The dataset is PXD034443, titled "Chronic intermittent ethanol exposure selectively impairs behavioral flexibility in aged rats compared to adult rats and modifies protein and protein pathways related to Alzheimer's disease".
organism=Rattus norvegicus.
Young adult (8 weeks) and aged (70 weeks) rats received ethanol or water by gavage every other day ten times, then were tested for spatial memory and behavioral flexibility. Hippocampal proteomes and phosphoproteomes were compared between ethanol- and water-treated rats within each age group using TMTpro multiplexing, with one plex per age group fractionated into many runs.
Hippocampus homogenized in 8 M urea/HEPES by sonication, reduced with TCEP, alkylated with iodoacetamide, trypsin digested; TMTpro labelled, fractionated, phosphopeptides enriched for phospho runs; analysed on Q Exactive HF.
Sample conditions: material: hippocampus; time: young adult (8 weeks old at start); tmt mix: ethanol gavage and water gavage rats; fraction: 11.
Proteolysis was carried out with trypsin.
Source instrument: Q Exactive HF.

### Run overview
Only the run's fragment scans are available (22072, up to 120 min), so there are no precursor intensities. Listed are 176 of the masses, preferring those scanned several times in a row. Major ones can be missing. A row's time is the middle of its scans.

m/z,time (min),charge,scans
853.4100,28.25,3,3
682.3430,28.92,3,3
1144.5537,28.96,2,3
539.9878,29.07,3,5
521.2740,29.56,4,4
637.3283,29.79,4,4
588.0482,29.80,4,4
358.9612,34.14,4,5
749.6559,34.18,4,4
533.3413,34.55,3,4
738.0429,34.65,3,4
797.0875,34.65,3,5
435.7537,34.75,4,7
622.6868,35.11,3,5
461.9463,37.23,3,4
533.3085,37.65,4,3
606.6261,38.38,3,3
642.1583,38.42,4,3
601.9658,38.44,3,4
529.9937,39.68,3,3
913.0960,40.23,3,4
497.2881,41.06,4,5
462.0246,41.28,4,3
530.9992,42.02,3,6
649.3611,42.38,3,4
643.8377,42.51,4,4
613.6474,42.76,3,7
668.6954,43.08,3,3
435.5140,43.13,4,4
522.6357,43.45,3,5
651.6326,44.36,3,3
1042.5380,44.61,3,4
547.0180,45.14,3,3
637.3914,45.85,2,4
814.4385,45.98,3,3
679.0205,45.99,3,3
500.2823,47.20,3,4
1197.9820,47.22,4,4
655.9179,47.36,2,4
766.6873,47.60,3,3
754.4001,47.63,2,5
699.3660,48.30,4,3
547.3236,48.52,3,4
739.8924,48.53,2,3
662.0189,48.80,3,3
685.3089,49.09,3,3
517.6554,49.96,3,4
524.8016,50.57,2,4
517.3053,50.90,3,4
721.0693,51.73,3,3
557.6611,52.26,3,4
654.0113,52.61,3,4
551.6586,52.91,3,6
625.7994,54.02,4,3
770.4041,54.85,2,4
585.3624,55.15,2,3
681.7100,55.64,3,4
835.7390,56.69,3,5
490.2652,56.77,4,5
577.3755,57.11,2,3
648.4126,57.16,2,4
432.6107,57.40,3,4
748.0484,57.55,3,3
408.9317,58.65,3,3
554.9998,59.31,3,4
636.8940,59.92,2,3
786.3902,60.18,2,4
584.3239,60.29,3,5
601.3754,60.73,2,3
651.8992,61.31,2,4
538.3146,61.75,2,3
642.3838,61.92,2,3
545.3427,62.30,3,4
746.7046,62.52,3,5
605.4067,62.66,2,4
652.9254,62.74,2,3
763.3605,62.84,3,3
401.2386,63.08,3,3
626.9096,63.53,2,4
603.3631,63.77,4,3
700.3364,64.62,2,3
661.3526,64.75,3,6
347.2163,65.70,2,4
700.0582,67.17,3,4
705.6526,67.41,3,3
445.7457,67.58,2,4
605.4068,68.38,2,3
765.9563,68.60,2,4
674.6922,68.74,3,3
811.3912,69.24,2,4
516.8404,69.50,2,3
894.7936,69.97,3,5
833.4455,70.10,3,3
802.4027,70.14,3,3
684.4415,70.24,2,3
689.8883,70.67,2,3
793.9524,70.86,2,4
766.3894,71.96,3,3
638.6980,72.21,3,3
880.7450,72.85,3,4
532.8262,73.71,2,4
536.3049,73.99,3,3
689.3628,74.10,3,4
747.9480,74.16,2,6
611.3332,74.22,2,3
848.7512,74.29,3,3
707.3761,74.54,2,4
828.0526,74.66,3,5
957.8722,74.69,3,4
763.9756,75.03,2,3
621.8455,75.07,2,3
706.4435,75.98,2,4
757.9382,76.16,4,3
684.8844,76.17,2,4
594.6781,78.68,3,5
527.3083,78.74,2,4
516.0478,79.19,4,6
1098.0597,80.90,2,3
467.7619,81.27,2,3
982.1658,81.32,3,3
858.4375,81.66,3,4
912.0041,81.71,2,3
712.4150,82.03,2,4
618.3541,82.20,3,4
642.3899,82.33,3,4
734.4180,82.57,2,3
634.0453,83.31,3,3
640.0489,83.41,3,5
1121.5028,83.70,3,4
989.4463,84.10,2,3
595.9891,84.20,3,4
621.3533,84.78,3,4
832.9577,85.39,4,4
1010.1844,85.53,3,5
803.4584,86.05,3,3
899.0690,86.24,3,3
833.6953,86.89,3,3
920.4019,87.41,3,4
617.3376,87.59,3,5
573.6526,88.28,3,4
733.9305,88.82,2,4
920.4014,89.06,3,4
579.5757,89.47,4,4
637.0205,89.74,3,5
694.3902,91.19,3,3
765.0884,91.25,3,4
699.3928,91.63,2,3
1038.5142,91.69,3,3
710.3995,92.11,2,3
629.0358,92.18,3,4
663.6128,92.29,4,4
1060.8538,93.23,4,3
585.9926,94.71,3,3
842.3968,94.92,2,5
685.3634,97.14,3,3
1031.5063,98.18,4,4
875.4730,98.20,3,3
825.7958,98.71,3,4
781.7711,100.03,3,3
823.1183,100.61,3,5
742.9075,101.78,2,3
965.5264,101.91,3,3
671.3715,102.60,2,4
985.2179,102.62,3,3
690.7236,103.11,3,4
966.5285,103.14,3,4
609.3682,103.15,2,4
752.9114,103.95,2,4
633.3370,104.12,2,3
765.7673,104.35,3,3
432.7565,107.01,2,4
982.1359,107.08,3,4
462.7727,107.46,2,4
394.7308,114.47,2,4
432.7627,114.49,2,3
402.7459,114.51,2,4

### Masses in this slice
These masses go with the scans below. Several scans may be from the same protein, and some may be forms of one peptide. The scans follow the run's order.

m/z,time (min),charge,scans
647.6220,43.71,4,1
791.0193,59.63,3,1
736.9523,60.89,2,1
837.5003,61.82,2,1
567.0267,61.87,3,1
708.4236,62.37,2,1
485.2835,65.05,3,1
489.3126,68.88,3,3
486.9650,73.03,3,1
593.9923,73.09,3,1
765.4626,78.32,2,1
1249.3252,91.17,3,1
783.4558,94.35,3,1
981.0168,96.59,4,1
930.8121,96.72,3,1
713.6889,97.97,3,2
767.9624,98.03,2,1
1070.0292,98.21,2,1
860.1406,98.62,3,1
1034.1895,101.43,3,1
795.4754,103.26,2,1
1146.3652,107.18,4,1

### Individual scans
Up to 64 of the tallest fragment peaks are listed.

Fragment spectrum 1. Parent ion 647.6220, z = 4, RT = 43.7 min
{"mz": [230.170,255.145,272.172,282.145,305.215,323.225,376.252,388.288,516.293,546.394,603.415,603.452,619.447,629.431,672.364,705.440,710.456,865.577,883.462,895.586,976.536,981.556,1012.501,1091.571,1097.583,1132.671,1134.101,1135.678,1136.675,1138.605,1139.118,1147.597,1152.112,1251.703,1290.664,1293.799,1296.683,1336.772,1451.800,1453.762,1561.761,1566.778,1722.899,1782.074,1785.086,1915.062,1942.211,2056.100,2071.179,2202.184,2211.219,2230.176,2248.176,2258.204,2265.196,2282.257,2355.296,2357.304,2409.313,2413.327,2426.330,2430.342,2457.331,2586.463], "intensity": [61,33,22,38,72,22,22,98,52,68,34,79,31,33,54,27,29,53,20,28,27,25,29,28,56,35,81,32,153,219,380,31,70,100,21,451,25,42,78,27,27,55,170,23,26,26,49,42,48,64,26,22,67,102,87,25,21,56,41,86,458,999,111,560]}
Identified fragments:
- y2, 272.172
- y4, 516.293
- y7, 1136.675
- y8, 1251.703
- y10, 1453.762
- y13, 1722.899
- b1, 376.252
- b3, 865.577
- b8, 1336.772
- b9, 1451.800
- y2-NH3, 255.145
- intact tag, 305.215
Call: [TMTpro]-AGK[TMTpro]PTASDDTSK[TMTpro]PFPR
Reliability: highly likely
Could also be: -

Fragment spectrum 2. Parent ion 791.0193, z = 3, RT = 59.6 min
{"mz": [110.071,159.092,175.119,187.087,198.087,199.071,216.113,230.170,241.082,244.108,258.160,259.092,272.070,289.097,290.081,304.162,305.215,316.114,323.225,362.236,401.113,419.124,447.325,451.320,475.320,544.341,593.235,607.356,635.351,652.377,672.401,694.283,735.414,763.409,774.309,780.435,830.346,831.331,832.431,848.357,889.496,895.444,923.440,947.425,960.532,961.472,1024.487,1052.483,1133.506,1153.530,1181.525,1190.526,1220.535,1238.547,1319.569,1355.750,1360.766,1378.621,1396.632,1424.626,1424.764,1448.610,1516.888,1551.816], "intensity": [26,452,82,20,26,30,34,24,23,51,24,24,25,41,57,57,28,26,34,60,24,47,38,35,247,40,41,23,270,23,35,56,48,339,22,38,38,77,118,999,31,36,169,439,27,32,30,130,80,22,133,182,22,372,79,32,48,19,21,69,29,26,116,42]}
Identified fragments:
- y1, 175.119
- y2, 304.162
- y4, 593.235
- y5, 694.283
- y7, 848.357
- y8, 947.425
- y9, 1133.506
- y10, 1190.526
- y11, 1319.569
- y12, 1448.610
- b1, 362.236
- b2, 475.320
- b3, 635.351
- b4, 763.409
- b5, 923.440
- b6, 1052.483
- b7, 1181.525
- b8, 1238.547
- b9, 1424.626
- y6-NH3, 774.309
- y7-H2O, 830.346
- y7-NH3, 831.331
- b8-H2O, 1220.535
- a2, 447.325
- a3, 607.356
- a4, 735.414
- a5, 895.444
- a6, 1024.487
- a7, 1153.530
- a9, 1396.632
- internal GW-CO, 216.113
- internal EE-H2O, 241.082
- internal GW, 244.108
- internal EE, 259.092
- internal C[Carbamidomethyl]E-H2O, 272.070
- internal C[Carbamidomethyl]Q, 289.097
- internal C[Carbamidomethyl]E, 290.081
- internal EEG, 316.114
- internal C[Carbamidomethyl]EE-H2O, 401.113
- internal C[Carbamidomethyl]EE, 419.124
- Imm-W, 159.092
- intact tag, 305.215
Call: [TMTpro]-GIC[Carbamidomethyl]QC[Carbamidomethyl]EEGWVGPTC[Carbamidomethyl]EER
Reliability: almost certain
Could also be: -

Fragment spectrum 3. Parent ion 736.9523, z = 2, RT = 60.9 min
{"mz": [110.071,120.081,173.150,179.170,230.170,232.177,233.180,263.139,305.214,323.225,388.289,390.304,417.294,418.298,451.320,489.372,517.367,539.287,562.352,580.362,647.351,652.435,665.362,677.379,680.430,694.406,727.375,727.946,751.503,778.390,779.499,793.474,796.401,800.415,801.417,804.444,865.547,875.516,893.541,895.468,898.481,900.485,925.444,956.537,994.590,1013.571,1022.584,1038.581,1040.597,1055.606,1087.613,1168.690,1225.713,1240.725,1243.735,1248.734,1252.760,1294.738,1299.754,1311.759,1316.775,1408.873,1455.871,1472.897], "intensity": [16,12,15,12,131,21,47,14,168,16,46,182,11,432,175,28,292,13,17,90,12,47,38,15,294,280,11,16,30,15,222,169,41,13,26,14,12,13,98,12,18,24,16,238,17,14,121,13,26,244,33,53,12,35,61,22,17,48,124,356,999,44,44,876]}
Identified fragments:
- y1, 451.320
- y2, 580.362
- y3, 694.406
- y4, 793.474
- y5, 956.537
- y6, 1055.606
- b1, 418.298
- b2, 517.367
- b3, 680.430
- b4, 779.499
- b5, 893.541
- b6, 1022.584
- y2-H2O, 562.352
- y3-NH3, 677.379
- y6-NH3, 1038.581
- a1, 390.304
- a2, 489.372
- a3, 652.435
- a4, 751.503
- a5, 865.547
- a6, 994.590
- prec-H2O++, 727.946
- prec, 1472.897
- internal VY, 263.139
- intact tag, 305.214
Call: [TMTpro]-IVYVNEK[TMTpro]
Reliability: almost certain
Could also be: -

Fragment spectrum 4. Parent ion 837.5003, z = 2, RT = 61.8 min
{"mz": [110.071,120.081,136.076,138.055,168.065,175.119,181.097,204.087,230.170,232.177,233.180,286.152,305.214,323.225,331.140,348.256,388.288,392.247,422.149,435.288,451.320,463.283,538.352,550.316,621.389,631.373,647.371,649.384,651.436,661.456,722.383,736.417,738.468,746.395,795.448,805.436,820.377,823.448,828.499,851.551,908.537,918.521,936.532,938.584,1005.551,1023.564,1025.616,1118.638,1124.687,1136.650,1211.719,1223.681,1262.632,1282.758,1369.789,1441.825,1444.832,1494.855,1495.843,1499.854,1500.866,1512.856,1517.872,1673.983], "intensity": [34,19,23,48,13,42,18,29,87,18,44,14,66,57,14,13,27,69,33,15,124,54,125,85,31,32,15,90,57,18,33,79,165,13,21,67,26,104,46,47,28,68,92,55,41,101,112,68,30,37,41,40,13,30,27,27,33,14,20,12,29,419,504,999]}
Identified fragments:
- y1, 451.320
- y2, 538.352
- y3, 651.436
- y4, 738.468
- y5, 851.551
- y6, 938.584
- y7, 1025.616
- y8, 1124.687
- y9, 1211.719
- y10, 1282.758
- b1, 392.247
- b2, 463.283
- b3, 550.316
- b4, 649.384
- b5, 736.417
- b6, 823.448
- b7, 936.532
- b8, 1023.564
- b9, 1136.650
- b10, 1223.681
- b4-H2O, 631.373
- b6-H2O, 805.436
- b7-H2O, 918.521
- b8-H2O, 1005.551
- b9-H2O, 1118.638
- a2, 435.288
- a4, 621.389
- a6, 795.448
- a7, 908.537
- prec-H2O++, 828.499
- prec, 1673.983
- intact tag, 305.214
Call: [TMTpro]-SASVSSISLSK[TMTpro]
Reliability: almost certain
Could also be: -

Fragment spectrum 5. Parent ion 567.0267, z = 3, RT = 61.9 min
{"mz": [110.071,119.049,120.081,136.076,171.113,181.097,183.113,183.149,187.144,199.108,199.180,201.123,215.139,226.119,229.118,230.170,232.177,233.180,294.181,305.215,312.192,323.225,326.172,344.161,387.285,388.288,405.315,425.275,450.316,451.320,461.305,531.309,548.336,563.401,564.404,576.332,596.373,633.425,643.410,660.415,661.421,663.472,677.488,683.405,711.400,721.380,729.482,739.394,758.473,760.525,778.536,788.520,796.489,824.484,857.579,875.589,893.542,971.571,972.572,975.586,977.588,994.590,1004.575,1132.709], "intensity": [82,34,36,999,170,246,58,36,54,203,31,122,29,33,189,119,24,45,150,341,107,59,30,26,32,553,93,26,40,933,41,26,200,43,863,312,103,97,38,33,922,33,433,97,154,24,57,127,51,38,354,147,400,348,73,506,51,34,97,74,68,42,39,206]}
Identified fragments:
- y1, 451.320
- y2, 564.404
- y3, 677.488
- y4, 778.536
- y5, 875.589
- b2, 229.118
- b3, 661.421
- b4, 824.484
- y4-H2O, 760.525
- y5-H2O, 857.579
- b3-H2O, 643.410
- b6-H2O, 1004.575
- a2, 201.123
- a3, 633.425
- a4, 796.489
- internal PT-CO, 171.113
- internal PT-H2O, 181.097
- internal TL-CO, 187.144
- internal PT, 199.108
- internal TL, 215.139
- internal PTL-H2O, 294.181
- internal PTL, 312.192
- internal PTLL, 425.275
- internal DK[TMTpro], 548.336
- internal K[TMTpro]Y, 596.373
- internal DK[TMTpro]Y, 711.400
- Imm-Y, 136.076
- intact tag, 305.215
Call: LDK[TMTpro]YPTLLK[TMTpro]
Reliability: almost certain
Could also be: -

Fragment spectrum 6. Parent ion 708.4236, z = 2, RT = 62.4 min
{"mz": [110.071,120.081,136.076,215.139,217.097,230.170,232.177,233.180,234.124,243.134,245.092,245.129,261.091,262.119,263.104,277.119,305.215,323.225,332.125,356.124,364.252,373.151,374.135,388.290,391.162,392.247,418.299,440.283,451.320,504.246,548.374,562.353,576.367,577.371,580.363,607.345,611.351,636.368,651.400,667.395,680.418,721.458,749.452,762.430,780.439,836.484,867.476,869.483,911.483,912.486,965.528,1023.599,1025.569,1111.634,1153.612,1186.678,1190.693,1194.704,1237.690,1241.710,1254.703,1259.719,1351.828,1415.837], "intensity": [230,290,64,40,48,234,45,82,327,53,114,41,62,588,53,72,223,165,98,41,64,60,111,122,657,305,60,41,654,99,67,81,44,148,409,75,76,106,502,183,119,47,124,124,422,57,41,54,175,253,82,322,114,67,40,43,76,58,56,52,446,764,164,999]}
Identified fragments:
- y1, 451.320
- y2, 580.363
- y3, 667.395
- b1, 392.247
- b3, 636.368
- b4, 749.452
- b5, 836.484
- b6, 965.528
- y2-H2O, 562.353
- a1, 364.252
- a4, 721.458
- prec, 1415.837
- Imm-F, 120.081
- intact tag, 305.215
Call: [TMTpro]-SPFLSEK[TMTpro]
Reliability: highly likely
Could also be: -

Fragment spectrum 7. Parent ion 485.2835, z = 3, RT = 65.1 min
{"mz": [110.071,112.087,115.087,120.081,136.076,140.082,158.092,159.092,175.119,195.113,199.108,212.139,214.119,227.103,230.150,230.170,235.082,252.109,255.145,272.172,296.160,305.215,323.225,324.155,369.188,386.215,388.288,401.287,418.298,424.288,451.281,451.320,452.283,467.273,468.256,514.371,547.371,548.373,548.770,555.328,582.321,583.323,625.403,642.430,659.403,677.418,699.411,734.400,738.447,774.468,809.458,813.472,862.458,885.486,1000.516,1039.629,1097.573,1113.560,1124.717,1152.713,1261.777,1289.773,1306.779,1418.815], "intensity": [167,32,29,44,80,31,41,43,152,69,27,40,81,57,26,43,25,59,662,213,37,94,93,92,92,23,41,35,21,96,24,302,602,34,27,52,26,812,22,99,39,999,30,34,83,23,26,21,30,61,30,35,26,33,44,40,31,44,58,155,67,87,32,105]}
Identified fragments:
- y1, 451.320
- y2, 548.373
- y3, 677.418
- y4, 774.468
- b1, 452.283
- b2, 583.323
- y3-H2O, 659.403
- a1, 424.288
- a2, 555.328
- internal PP, 195.113
- internal PE-CO, 199.108
- internal PE, 227.103
- internal PPE, 324.155
- Imm-F, 120.081
- intact tag, 305.215
Call: [TMTpro]-FMPPEPK[TMTpro]
Reliability: almost certain
Could also be: -

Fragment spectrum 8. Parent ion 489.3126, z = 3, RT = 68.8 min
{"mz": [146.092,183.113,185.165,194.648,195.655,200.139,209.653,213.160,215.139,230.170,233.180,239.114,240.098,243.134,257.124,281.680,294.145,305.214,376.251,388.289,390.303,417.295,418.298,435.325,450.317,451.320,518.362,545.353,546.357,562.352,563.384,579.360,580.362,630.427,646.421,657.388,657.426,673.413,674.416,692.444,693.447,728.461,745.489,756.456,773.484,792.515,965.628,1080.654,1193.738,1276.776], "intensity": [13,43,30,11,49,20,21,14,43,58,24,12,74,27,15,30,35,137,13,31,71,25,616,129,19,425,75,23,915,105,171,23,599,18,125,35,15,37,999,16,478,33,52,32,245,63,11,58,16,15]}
Identified fragments:
- y1, 451.320
- y2, 580.362
- y3, 693.447
- y4, 792.515
- b1, 418.298
- b2, 546.357
- b3, 674.416
- b4, 773.484
- y2-H2O, 562.352
- y2-H2O++, 281.680
- b3-NH3, 657.388
- b4-NH3, 756.456
- a1, 390.303
- a2, 518.362
- a3, 646.421
- a4, 745.489
- internal VL-CO, 185.165
- internal VL, 213.160
- internal LE-CO, 215.139
- internal LE, 243.134
- internal QQ, 257.124
- intact tag, 305.214
Call: [TMTpro]-LQQVLEK[TMTpro]
Reliability: almost certain
Could also be: -

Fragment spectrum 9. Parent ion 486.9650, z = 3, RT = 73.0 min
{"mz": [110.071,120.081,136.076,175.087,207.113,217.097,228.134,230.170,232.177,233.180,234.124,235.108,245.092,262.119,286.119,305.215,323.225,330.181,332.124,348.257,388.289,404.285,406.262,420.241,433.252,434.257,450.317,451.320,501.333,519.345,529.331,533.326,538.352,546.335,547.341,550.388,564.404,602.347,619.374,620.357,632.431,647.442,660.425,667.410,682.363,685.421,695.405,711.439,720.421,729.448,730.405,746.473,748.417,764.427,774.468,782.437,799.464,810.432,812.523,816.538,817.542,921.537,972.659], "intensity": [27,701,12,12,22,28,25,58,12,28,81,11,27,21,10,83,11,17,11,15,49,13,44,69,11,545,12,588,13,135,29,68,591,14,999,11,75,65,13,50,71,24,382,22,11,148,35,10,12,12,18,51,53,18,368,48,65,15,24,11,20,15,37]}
Identified fragments:
- y1, 451.320
- y2, 538.352
- y3, 685.421
- y4, 799.464
- b1, 434.257
- b2, 547.341
- b3, 660.425
- b4, 774.468
- b5, 921.537
- y3-H2O, 667.410
- y4-NH3, 782.437
- b2-H2O, 529.331
- a1, 406.262
- a2, 519.345
- a3, 632.431
- a4, 746.473
- internal FS-CO, 207.113
- internal FS-H2O, 217.097
- internal IN, 228.134
- internal NF-CO, 234.124
- internal FS, 235.108
- internal NF, 262.119
- Imm-F, 120.081
- intact tag, 305.215
Call: [TMTpro]-ELINFSK[TMTpro]
Reliability: almost certain
Could also be: -

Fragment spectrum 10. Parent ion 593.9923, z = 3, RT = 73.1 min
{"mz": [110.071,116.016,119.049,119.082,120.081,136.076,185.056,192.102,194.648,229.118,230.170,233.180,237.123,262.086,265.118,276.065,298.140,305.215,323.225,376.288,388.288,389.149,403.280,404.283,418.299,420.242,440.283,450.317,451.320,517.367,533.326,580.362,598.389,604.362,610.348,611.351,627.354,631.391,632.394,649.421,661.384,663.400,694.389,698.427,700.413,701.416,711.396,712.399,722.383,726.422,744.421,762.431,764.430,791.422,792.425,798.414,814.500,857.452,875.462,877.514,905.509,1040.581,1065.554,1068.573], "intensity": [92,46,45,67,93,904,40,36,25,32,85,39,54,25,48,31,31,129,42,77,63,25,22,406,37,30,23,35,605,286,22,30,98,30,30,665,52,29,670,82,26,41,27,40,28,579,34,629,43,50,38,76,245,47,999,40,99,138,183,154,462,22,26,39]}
Identified fragments:
- y1, 451.320
- y2, 611.351
- y3, 712.399
- y4, 875.462
- b1, 404.283
- b2, 517.367
- b3, 632.394
- b4, 792.425
- b5, 905.509
- b6, 1068.573
- y3-H2O, 694.389
- y4-H2O, 857.452
- a1, 376.288
- a4, 764.430
- a5, 877.514
- a6, 1040.581
- internal ID, 229.118
- internal YT-CO, 237.123
- internal TC[Carbamidomethyl], 262.086
- internal YT, 265.118
- internal DC[Carbamidomethyl], 276.065
- internal IDC[Carbamidomethyl], 389.149
- Imm-Y, 136.076
- intact tag, 305.215
Call: [TMTpro]-VIDC[Carbamidomethyl]LYTC[Carbamidomethyl]K[TMTpro]
Reliability: almost certain
Could also be: -

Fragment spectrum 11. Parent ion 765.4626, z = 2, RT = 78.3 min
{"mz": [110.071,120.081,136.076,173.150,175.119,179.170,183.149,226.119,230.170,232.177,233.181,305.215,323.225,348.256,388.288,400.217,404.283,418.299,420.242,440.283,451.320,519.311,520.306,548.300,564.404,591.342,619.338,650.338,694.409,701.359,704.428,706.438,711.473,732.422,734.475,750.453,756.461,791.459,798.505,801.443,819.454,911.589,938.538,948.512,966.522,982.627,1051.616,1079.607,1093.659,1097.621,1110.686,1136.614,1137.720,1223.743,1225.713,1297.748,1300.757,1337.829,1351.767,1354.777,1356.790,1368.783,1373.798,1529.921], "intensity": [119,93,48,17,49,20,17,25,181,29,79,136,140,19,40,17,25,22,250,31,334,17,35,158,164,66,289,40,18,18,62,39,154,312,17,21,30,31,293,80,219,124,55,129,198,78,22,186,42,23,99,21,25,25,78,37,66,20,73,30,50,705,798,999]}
Identified fragments:
- y1, 451.320
- y2, 564.404
- y3, 711.473
- y4, 798.505
- y5, 911.589
- y6, 982.627
- y7, 1110.686
- b1, 420.242
- b2, 548.300
- b3, 619.338
- b4, 732.422
- b5, 819.454
- b6, 966.522
- b7, 1079.607
- y7-NH3, 1093.659
- b5-H2O, 801.443
- b6-H2O, 948.512
- a2, 520.306
- a3, 591.342
- a4, 704.428
- a5, 791.459
- a7, 1051.616
- prec-H2O++, 756.461
- prec, 1529.921
- internal QALS, 400.217
- Imm-F, 120.081
- intact tag, 305.215
Call: [TMTpro]-DQALSFLK[TMTpro]
Reliability: almost certain
Could also be: -

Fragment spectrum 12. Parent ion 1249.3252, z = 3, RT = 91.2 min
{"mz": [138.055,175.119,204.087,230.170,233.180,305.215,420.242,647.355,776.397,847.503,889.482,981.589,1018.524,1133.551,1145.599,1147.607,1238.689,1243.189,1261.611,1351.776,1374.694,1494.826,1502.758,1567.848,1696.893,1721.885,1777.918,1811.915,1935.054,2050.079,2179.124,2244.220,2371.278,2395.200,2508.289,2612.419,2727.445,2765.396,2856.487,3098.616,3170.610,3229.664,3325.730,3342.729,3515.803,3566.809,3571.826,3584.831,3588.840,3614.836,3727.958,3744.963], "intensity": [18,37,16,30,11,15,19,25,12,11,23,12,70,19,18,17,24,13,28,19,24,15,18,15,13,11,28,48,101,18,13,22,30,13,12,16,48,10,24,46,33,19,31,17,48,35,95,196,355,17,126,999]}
Identified fragments:
- y1, 175.119
- y5, 647.355
- y6, 776.397
- y7, 889.482
- y8, 1018.524
- y9, 1133.551
- y10, 1261.611
- y11, 1374.694
- y12, 1502.758
- y13, 1935.054
- y14, 2050.079
- y15, 2179.124
- y17, 2395.200
- y18, 2508.289
- y20, 2765.396
- b1, 420.242
- b3, 981.589
- b5, 1238.689
- b6, 1351.776
- b8, 1567.848
- b9, 1696.893
- b10, 1811.915
- b11, 2244.220
- b13++, 1243.189
- b22, 3571.826
- b20-H2O, 3325.730
- b22-NH3++, 1777.918
- intact tag, 305.215
Call: [TMTpro]-DK[TMTpro]EQELSEEDK[TMTpro]QLQDELEMLVER
Reliability: almost certain
Could also be: -

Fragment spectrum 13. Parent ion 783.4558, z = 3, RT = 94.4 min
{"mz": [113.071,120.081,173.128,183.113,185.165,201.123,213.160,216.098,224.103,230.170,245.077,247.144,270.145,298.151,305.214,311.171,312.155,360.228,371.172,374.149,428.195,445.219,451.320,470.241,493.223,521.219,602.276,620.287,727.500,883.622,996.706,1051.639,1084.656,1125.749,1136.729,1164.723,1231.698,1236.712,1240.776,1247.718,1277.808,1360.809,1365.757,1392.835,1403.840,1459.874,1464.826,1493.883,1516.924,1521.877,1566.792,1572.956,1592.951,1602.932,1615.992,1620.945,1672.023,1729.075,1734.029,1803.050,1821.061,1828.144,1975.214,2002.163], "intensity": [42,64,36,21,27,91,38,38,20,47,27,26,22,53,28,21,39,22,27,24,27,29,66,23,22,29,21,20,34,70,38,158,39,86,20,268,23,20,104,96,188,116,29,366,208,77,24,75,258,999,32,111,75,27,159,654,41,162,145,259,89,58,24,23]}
Identified fragments:
- y1, 451.320
- y2, 883.622
- y3, 996.706
- y4, 1125.749
- y5, 1240.776
- y6, 1403.840
- y7, 1516.924
- y8, 1615.992
- y9, 1729.075
- y10, 1828.144
- y11, 1975.214
- b5, 374.149
- b6, 521.219
- b7, 620.287
- b7-H2O, 602.276
- a6, 493.223
- internal FVL, 360.228
- Imm-F, 120.081
- intact tag, 305.214
Call: GMGGAFVLVLYDEIK[TMTpro]K[TMTpro]
Reliability: almost certain
Could also be: -

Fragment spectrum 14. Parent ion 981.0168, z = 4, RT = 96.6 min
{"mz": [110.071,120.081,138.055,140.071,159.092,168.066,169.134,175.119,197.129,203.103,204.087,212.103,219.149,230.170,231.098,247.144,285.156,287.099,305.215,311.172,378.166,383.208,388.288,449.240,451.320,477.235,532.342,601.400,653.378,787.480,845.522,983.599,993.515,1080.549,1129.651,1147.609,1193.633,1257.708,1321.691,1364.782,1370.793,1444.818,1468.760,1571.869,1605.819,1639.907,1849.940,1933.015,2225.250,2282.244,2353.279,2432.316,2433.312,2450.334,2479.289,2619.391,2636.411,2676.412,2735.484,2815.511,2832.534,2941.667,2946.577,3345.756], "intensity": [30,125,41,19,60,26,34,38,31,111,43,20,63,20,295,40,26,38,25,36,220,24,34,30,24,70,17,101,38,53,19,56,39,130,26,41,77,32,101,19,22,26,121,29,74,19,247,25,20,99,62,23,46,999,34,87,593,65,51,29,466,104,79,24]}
Identified fragments:
- y1, 175.119
- y5, 653.378
- y8, 993.515
- y9, 1080.549
- y10, 1193.633
- y11, 1321.691
- y12, 1468.760
- y13, 1605.819
- y15, 1849.940
- y16, 2282.244
- y17, 2353.279
- y18, 2450.334
- y19, 2636.411
- y20, 2735.484
- y21, 2832.534
- y22, 2946.577
- y26, 3345.756
- b2, 231.098
- b3, 378.166
- b4, 477.235
- y18-H2O, 2432.316
- y18-NH3, 2433.312
- y19-NH3, 2619.391
- y21-NH3, 2815.511
- a2, 203.103
- a4, 449.240
- internal PV-CO, 169.134
- internal PV, 197.129
- internal NP, 212.103
- internal FV-CO, 219.149
- internal FV, 247.144
- internal NGL, 285.156
- internal DNG, 287.099
- internal NPV, 311.172
- internal PVW, 383.208
- internal PAK[TMTpro], 601.400
- internal WPAK[TMTpro], 787.480
- internal PAK[TMTpro]PF, 845.522
- internal PVWPAK[TMTpro], 983.599
- Imm-H, 110.071
- Imm-F, 120.081
- Imm-W, 159.092
- intact tag, 305.215
Call: TEFVVDNGLNPVWPAK[TMTpro]PFHFQISNPEFAFLR
Reliability: almost certain
Could also be: -

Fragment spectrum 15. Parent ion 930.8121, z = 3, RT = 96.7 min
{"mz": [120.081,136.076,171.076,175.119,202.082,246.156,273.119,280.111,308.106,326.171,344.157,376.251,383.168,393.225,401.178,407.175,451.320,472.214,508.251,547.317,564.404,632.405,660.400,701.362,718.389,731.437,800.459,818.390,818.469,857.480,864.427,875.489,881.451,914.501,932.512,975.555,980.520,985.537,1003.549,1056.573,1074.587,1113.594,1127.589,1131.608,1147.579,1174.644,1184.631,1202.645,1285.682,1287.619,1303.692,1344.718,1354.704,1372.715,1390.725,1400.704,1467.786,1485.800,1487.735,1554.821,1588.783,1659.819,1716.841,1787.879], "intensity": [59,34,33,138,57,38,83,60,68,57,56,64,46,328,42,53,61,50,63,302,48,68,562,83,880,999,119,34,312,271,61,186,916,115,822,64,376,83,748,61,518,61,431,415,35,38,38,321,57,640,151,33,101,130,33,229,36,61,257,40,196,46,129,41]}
Identified fragments:
- y1, 175.119
- y2, 246.156
- y3, 393.225
- y4, 508.251
- y6, 718.389
- y7, 881.451
- y8, 980.520
- y9, 1127.589
- y10, 1287.619
- y11, 1400.704
- y12, 1487.735
- y13, 1588.783
- y14, 1659.819
- y15, 1716.841
- y16, 1787.879
- b1, 376.251
- b3, 547.317
- b4, 660.400
- b5, 731.437
- b6, 818.469
- b7, 875.489
- b8, 932.512
- b9, 1003.549
- b10, 1074.587
- b11, 1131.608
- b12, 1202.645
- b13, 1303.692
- b14, 1390.725
- y6-NH3, 701.362
- y7-NH3, 864.427
- b6-H2O, 800.459
- b7-H2O, 857.480
- b8-H2O, 914.501
- b9-H2O, 985.537
- b10-H2O, 1056.573
- b11-H2O, 1113.594
- b12-H2O, 1184.631
- b13-H2O, 1285.682
- b14-H2O, 1372.715
- b15-H2O, 1485.800
- a4, 632.405
- a9, 975.555
- a12, 1174.644
- internal SGG, 202.082
- internal ASGG, 273.119
- internal C[Carbamidomethyl]F-CO, 280.111
- internal C[Carbamidomethyl]F, 308.106
- internal PLD, 326.171
- internal C[Carbamidomethyl]FV, 407.175
- Imm-F, 120.081
- Imm-Y, 136.076
Call: [TMTpro]-AGNLASGGAAGATSLC[Carbamidomethyl]FVYPLDFAR
Reliability: almost certain
Could also be: -

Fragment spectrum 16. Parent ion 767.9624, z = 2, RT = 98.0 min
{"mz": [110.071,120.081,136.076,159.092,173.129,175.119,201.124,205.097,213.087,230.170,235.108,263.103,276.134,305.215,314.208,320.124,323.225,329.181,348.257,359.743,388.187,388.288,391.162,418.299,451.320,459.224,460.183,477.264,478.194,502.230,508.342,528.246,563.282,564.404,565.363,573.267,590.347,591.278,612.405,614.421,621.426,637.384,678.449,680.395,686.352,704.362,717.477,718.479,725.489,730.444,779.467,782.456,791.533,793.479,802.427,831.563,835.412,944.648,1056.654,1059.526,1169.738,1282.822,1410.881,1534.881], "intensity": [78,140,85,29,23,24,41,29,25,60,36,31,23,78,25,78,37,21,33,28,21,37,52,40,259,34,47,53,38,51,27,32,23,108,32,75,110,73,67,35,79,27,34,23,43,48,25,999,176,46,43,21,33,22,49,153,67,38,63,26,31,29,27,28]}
Identified fragments:
- y1, 451.320
- y2, 564.404
- y3, 621.426
- y4, 718.479
- y5, 831.563
- y6, 944.648
- b2, 263.103
- b3, 320.124
- b4, 391.162
- b5, 478.194
- b6, 591.278
- b7, 704.362
- b5-H2O, 460.183
- b6-H2O, 573.267
- b7-H2O, 686.352
- a2, 235.108
- a6, 563.282
- internal SL-CO, 173.129
- internal SL, 201.124
- internal FG, 205.097
- internal FGA, 276.134
- internal SLL, 314.208
- internal GASL, 329.181
- Imm-F, 120.081
- intact tag, 305.215
Call: DFGASLLLPGLK[TMTpro]
Reliability: almost certain
Could also be: -

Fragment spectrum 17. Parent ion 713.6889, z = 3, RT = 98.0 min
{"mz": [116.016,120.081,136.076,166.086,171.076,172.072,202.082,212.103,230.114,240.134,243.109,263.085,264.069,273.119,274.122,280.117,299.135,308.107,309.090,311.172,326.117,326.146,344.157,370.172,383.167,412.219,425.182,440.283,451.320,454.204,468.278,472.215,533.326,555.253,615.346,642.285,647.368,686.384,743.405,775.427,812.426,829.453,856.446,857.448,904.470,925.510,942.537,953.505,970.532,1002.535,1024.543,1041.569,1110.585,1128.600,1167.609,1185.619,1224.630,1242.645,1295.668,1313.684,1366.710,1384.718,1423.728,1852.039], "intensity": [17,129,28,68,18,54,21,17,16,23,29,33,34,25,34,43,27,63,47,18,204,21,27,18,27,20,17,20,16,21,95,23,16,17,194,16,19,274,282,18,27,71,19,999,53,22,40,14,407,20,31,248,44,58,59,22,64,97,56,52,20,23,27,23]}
Identified fragments:
- y1, 166.086
- y2, 326.117
- b1, 468.278
- b2, 615.346
- b3, 686.384
- b4, 743.405
- b5, 857.448
- b6, 970.532
- b7, 1041.569
- b8, 1128.600
- b9, 1185.619
- b10, 1242.645
- b11, 1313.684
- b12, 1384.718
- y2-H2O, 308.107
- b6-NH3, 953.505
- b7-NH3, 1024.543
- b8-H2O, 1110.585
- b9-H2O, 1167.609
- b10-H2O, 1224.630
- b11-H2O, 1295.668
- b12-H2O, 1366.710
- b13-H2O, 1423.728
- a1, 440.283
- a5, 829.453
- a6, 942.537
- internal GN, 172.072
- internal SGG, 202.082
- internal GAT-H2O, 212.103
- internal GAT, 230.114
- internal AGN, 243.109
- internal ASGG, 273.119
- internal LC[Carbamidomethyl], 274.122
- Imm-F, 120.081
- Imm-Y, 136.076
Call: [TMTpro]-YFAGNLASGGAAGATSLC[Carbamidomethyl]F
Reliability: almost certain
Could also be: -

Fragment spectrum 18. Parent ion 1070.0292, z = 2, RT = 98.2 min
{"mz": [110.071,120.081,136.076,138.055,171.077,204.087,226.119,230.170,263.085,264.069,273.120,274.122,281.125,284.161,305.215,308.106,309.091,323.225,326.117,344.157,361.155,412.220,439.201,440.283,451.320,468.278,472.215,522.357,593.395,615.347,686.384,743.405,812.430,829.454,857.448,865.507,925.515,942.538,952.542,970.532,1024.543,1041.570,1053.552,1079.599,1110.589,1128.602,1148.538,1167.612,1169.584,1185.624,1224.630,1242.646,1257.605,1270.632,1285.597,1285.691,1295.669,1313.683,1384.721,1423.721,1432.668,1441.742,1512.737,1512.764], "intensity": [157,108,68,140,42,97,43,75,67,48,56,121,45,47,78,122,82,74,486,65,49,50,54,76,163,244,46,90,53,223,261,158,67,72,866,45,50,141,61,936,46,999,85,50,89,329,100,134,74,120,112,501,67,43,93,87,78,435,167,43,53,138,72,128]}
The same neutral mass as scan 17, in a different charge state and at about the same time. The peaks in common include scan 17's b6, b7, b8, b9, b10, b11, b12 and y2.
Identified fragments:
- y2, 326.117
- y3, 439.201
- b1, 468.278
- b2, 615.347
- b3, 686.384
- b4, 743.405
- b5, 857.448
- b6, 970.532
- b7, 1041.570
- b8, 1128.602
- b9, 1185.624
- b10, 1242.646
- b11, 1313.683
- b12, 1384.721
- b13, 1441.742
- y2-H2O, 308.106
- b7-NH3, 1024.543
- b8-H2O, 1110.589
- b9-H2O, 1167.612
- b10-H2O, 1224.630
- b11-H2O, 1295.669
- b13-H2O, 1423.721
- a1, 440.283
- a5, 829.454
- a6, 942.538
- a11, 1285.691
- internal ASGG, 273.120
- internal LC[Carbamidomethyl], 274.122
- internal SLC[Carbamidomethyl], 361.155
- Imm-F, 120.081
- Imm-Y, 136.076
- intact tag, 305.215
Call: [TMTpro]-YFAGNLASGGAAGATSLC[Carbamidomethyl]F
Reliability: almost certain
Could also be: -

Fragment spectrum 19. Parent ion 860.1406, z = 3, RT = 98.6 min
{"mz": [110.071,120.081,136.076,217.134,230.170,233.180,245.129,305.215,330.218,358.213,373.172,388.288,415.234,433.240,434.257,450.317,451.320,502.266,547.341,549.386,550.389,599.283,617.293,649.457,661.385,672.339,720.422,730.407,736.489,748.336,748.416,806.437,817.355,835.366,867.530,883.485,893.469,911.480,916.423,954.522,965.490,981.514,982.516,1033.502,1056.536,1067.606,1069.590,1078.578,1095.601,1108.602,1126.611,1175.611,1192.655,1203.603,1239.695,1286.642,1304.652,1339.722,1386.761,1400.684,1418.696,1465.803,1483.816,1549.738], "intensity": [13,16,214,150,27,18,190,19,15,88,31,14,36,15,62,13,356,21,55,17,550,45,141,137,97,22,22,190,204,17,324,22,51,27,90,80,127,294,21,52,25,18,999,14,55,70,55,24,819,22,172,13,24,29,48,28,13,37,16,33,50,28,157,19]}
Identified fragments:
- y1, 451.320
- y2, 550.389
- y3, 649.457
- y4, 736.489
- y5, 867.530
- y7, 1069.590
- y8, 1126.611
- y9, 1239.695
- y10, 1386.761
- y11, 1483.816
- b1, 434.257
- b2, 547.341
- b3, 661.385
- b4, 748.416
- b5, 911.480
- b6, 982.516
- b7, 1095.601
- b8, 1192.655
- b9, 1339.722
- y8-H2O, 1108.602
- y11-H2O, 1465.803
- b4-H2O, 730.407
- b5-H2O, 893.469
- b6-NH3, 965.490
- b7-NH3, 1078.578
- a4, 720.422
- a5, 883.485
- a6, 954.522
- a7, 1067.606
- internal PF-CO, 217.134
- internal PF, 245.129
- internal IPF, 358.213
- internal LGSD, 373.172
- internal PFLG, 415.234
- internal PFLGS, 502.266
- internal PFLGSD, 617.293
- Imm-F, 120.081
- Imm-Y, 136.076
- intact tag, 305.215
Call: [TMTpro]-ELNSYAIPFLGSDMSVVK[TMTpro]
Reliability: almost certain
Could also be: -

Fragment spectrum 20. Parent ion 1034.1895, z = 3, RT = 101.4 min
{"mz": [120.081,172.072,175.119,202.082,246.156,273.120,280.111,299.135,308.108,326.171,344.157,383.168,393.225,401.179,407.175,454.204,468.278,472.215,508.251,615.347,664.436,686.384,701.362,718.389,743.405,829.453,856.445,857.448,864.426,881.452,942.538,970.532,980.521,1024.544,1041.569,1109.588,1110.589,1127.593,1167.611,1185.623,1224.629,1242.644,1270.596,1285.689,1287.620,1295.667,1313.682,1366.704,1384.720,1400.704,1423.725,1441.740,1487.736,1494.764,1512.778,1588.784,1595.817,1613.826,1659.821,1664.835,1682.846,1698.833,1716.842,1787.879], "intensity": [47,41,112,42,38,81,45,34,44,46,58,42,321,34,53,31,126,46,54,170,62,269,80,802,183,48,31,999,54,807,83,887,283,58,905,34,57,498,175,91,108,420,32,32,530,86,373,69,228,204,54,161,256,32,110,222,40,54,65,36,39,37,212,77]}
Relative to scan 15, this peptide measures about 310.13 Da heavier. The peaks in common include scan 15's y9, y10, y11, y12, y13, y14, y15 and y16. Moved by the same mass: that scan's b1 to 686.384 (b3 here), b3 to 857.448 (b5 here), b4 to 970.532 (b6 here), b5 to 1041.569 (b7 here), b7 to 1185.623 (b9 here).
Identified fragments:
- y1, 175.119
- y2, 246.156
- y3, 393.225
- y4, 508.251
- y6, 718.389
- y7, 881.452
- y8, 980.521
- y9, 1127.593
- y10, 1287.620
- y11, 1400.704
- y12, 1487.736
- y13, 1588.784
- y14, 1659.821
- y15, 1716.842
- y16, 1787.879
- b1, 468.278
- b2, 615.347
- b3, 686.384
- b4, 743.405
- b5, 857.448
- b6, 970.532
- b7, 1041.569
- b9, 1185.623
- b10, 1242.644
- b11, 1313.682
- b12, 1384.720
- b13, 1441.740
- b14, 1512.778
- b15, 1613.826
- y6-NH3, 701.362
- y7-NH3, 864.426
- y9-H2O, 1109.588
- y10-NH3, 1270.596
- y15-H2O, 1698.833
- b7-NH3, 1024.544
- b8-H2O, 1110.589
- b9-H2O, 1167.611
- b10-H2O, 1224.629
- b11-H2O, 1295.667
- b12-H2O, 1366.704
- b13-H2O, 1423.725
- b14-H2O, 1494.764
- b15-H2O, 1595.817
- b16-H2O, 1682.846
- a5, 829.453
- a6, 942.538
- a11, 1285.689
- internal GN, 172.072
- internal SGG, 202.082
- internal ASGG, 273.120
- internal C[Carbamidomethyl]F-CO, 280.111
- internal C[Carbamidomethyl]F, 308.108
- internal PLD, 326.171
- internal C[Carbamidomethyl]FV, 407.175
- Imm-F, 120.081
Call: [TMTpro]-YFAGNLASGGAAGATSLC[Carbamidomethyl]FVYPLDFAR
Reliability: almost certain
Could also be: -

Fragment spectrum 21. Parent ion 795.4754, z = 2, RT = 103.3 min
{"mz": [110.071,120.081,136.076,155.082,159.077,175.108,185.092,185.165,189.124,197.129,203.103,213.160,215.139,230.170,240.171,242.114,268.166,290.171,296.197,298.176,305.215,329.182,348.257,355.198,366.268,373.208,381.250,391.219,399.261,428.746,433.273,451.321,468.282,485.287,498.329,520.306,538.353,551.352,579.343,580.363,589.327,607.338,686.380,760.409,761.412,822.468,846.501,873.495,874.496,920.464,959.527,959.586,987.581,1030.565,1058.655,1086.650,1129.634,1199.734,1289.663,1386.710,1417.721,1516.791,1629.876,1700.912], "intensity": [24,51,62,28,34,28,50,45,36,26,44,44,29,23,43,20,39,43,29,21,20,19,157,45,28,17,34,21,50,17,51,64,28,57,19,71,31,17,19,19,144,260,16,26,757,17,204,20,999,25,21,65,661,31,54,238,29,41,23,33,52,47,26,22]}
Identified fragments:
- y2, 189.124
- y3, 290.171
- y4, 391.219
- b2, 433.273
- b3, 520.306
- b4, 607.338
- b6, 761.412
- b7, 874.496
- b8, 987.581
- b9, 1086.650
- b10, 1199.734
- y4-H2O, 373.208
- b4-H2O, 589.327
- b5-H2O, 686.380
- a4, 579.343
- a7, 846.501
- a8, 959.586
- a9, 1058.655
- internal PG, 155.082
- internal AS, 159.077
- internal TT-CO, 175.108
- internal SP, 185.092
- internal LV-CO, 185.165
- internal LT-H2O, 197.129
- internal TT, 203.103
- internal LV, 213.160
- internal LT, 215.139
- internal SPG, 242.114
- internal PGI, 268.166
- internal SPGI, 355.198
- internal PGIL, 381.250
- intact tag, 305.215
Call: [TMTpro]-GASSPGILVLTTGL
Reliability: almost certain
Could also be: -

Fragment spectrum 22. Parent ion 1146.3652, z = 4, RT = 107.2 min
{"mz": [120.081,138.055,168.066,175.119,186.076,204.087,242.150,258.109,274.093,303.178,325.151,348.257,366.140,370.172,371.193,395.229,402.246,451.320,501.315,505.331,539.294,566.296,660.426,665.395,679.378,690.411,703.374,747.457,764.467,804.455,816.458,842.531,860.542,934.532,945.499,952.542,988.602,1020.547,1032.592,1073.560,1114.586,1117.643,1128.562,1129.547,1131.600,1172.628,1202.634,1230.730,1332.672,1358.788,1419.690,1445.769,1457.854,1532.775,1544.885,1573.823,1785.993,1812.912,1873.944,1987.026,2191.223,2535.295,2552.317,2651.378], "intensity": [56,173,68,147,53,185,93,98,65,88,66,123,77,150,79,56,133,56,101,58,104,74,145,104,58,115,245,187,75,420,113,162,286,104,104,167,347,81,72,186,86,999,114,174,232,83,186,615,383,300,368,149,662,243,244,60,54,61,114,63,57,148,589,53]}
Identified fragments:
- y1, 175.119
- y2, 303.178
- y3, 402.246
- y4, 501.315
- y6, 703.374
- y7, 816.458
- y8, 945.499
- y9, 1073.560
- y10, 1172.628
- y12, 1419.690
- y13, 1532.775
- y16, 1873.944
- y17, 1987.026
- y23, 2552.317
- y24, 2651.378
- b3, 660.426
- b4, 747.457
- b5, 860.542
- b6, 988.602
- b7, 1117.643
- b8, 1230.730
- b9, 1358.788
- b10, 1457.854
- b11, 1544.885
- y23-NH3, 2535.295
- b5-H2O, 842.531
- b14-H2O, 1785.993
- internal LQ, 242.150
- internal QE, 258.109
- internal PGTN, 370.172
- internal LQE, 371.193
- internal PGTNPV, 566.296
Call: [TMTpro]-LELSLQELQVSSTAAGVPGTNPVLNNLLSC[Carbamidomethyl]VQEISDVVQR
Reliability: almost certain
Could also be: -

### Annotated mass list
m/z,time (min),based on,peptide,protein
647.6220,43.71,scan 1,[TMTpro]-AGK[TMTpro]PTASDDTSK[TMTpro]PFPR,Abl2
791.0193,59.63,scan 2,[TMTpro]-GIC[Carbamidomethyl]QC[Carbamidomethyl]EEGWVGPTC[Carbamidomethyl]EER,Tenm1
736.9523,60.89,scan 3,[TMTpro]-IVYVNEK[TMTpro],Cpe
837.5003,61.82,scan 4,[TMTpro]-SASVSSISLSK[TMTpro],Sos1
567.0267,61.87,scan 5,LDK[TMTpro]YPTLLK[TMTpro],Arhgef7
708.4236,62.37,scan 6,[TMTpro]-SPFLSEK[TMTpro],Tenm1
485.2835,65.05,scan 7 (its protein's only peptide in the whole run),[TMTpro]-FMPPEPK[TMTpro],Ache (rests on one peptide)
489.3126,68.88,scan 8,[TMTpro]-LQQVLEK[TMTpro],Sccpdh
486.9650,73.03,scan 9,[TMTpro]-ELINFSK[TMTpro],Sos1
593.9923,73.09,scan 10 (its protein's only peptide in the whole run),[TMTpro]-VIDC[Carbamidomethyl]LYTC[Carbamidomethyl]K[TMTpro],Clstn1 (rests on one peptide)
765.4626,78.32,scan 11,[TMTpro]-DQALSFLK[TMTpro],Slc25a4
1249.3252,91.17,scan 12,[TMTpro]-DK[TMTpro]EQELSEEDK[TMTpro]QLQDELEMLVER,Psmd2
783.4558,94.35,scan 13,GMGGAFVLVLYDEIK[TMTpro]K[TMTpro],Slc25a4 (or a close relative)
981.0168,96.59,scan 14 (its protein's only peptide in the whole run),TEFVVDNGLNPVWPAK[TMTpro]PFHFQISNPEFAFLR,Plcg1 (rests on one peptide)
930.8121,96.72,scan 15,[TMTpro]-AGNLASGGAAGATSLC[Carbamidomethyl]FVYPLDFAR,Slc25a4 (or a close relative)
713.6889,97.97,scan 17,[TMTpro]-YFAGNLASGGAAGATSLC[Carbamidomethyl]F,Slc25a4 (or a close relative)
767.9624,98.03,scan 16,DFGASLLLPGLK[TMTpro],Mrps27
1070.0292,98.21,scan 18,[TMTpro]-YFAGNLASGGAAGATSLC[Carbamidomethyl]F,Slc25a4 (or a close relative)
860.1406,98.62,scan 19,[TMTpro]-ELNSYAIPFLGSDMSVVK[TMTpro],Sccpdh
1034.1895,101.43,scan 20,[TMTpro]-YFAGNLASGGAAGATSLC[Carbamidomethyl]FVYPLDFAR,Slc25a4 (or a close relative)
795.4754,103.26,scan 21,[TMTpro]-GASSPGILVLTTGL,Arhgef7
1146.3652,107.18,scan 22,[TMTpro]-LELSLQELQVSSTAAGVPGTNPVLNNLLSC[Carbamidomethyl]VQEISDVVQR,Abl2

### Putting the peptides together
- Scans 1 and 22: 2 peptides of Tyrosine-protein kinase (Abl2, F1M0N1). These scans cover residues 747-762 and 1123-1162 of its 1208 residues.
- Scans 2 and 6: 2 peptides of Teneurin transmembrane protein 1 (Tenm1, A0ABK0LR19). These scans cover residues 707-723 and 941-947 of its 2761 residues.
- Scans 4 and 9: 2 peptides of Son of sevenless homolog 1 (Drosophila) (Sos1, A6H9Q3). These scans cover residues 954-960 and 1118-1128 of its 1319 residues.
- Scans 5 and 21: 2 peptides of Rho guanine nucleotide exchange factor 7 (Arhgef7, O55043). These scans cover residues 212-225 and 232-240 of its 646 residues.
- Scans 8 and 19: 2 peptides of Saccharopine dehydrogenase-like oxidoreductase (Sccpdh, Q6AY30). These scans cover residues 52-58 and 240-257 of its 429 residues.
- Scans 11, 13, 15, 17, 18 and 20: 5 peptides of ADP/ATP translocase 1 (Slc25a4, Q05962). These scans cover residues 3-10, 112-138 and 281-296 of its 298 residues. 4 of the peptides could also come from a close relative.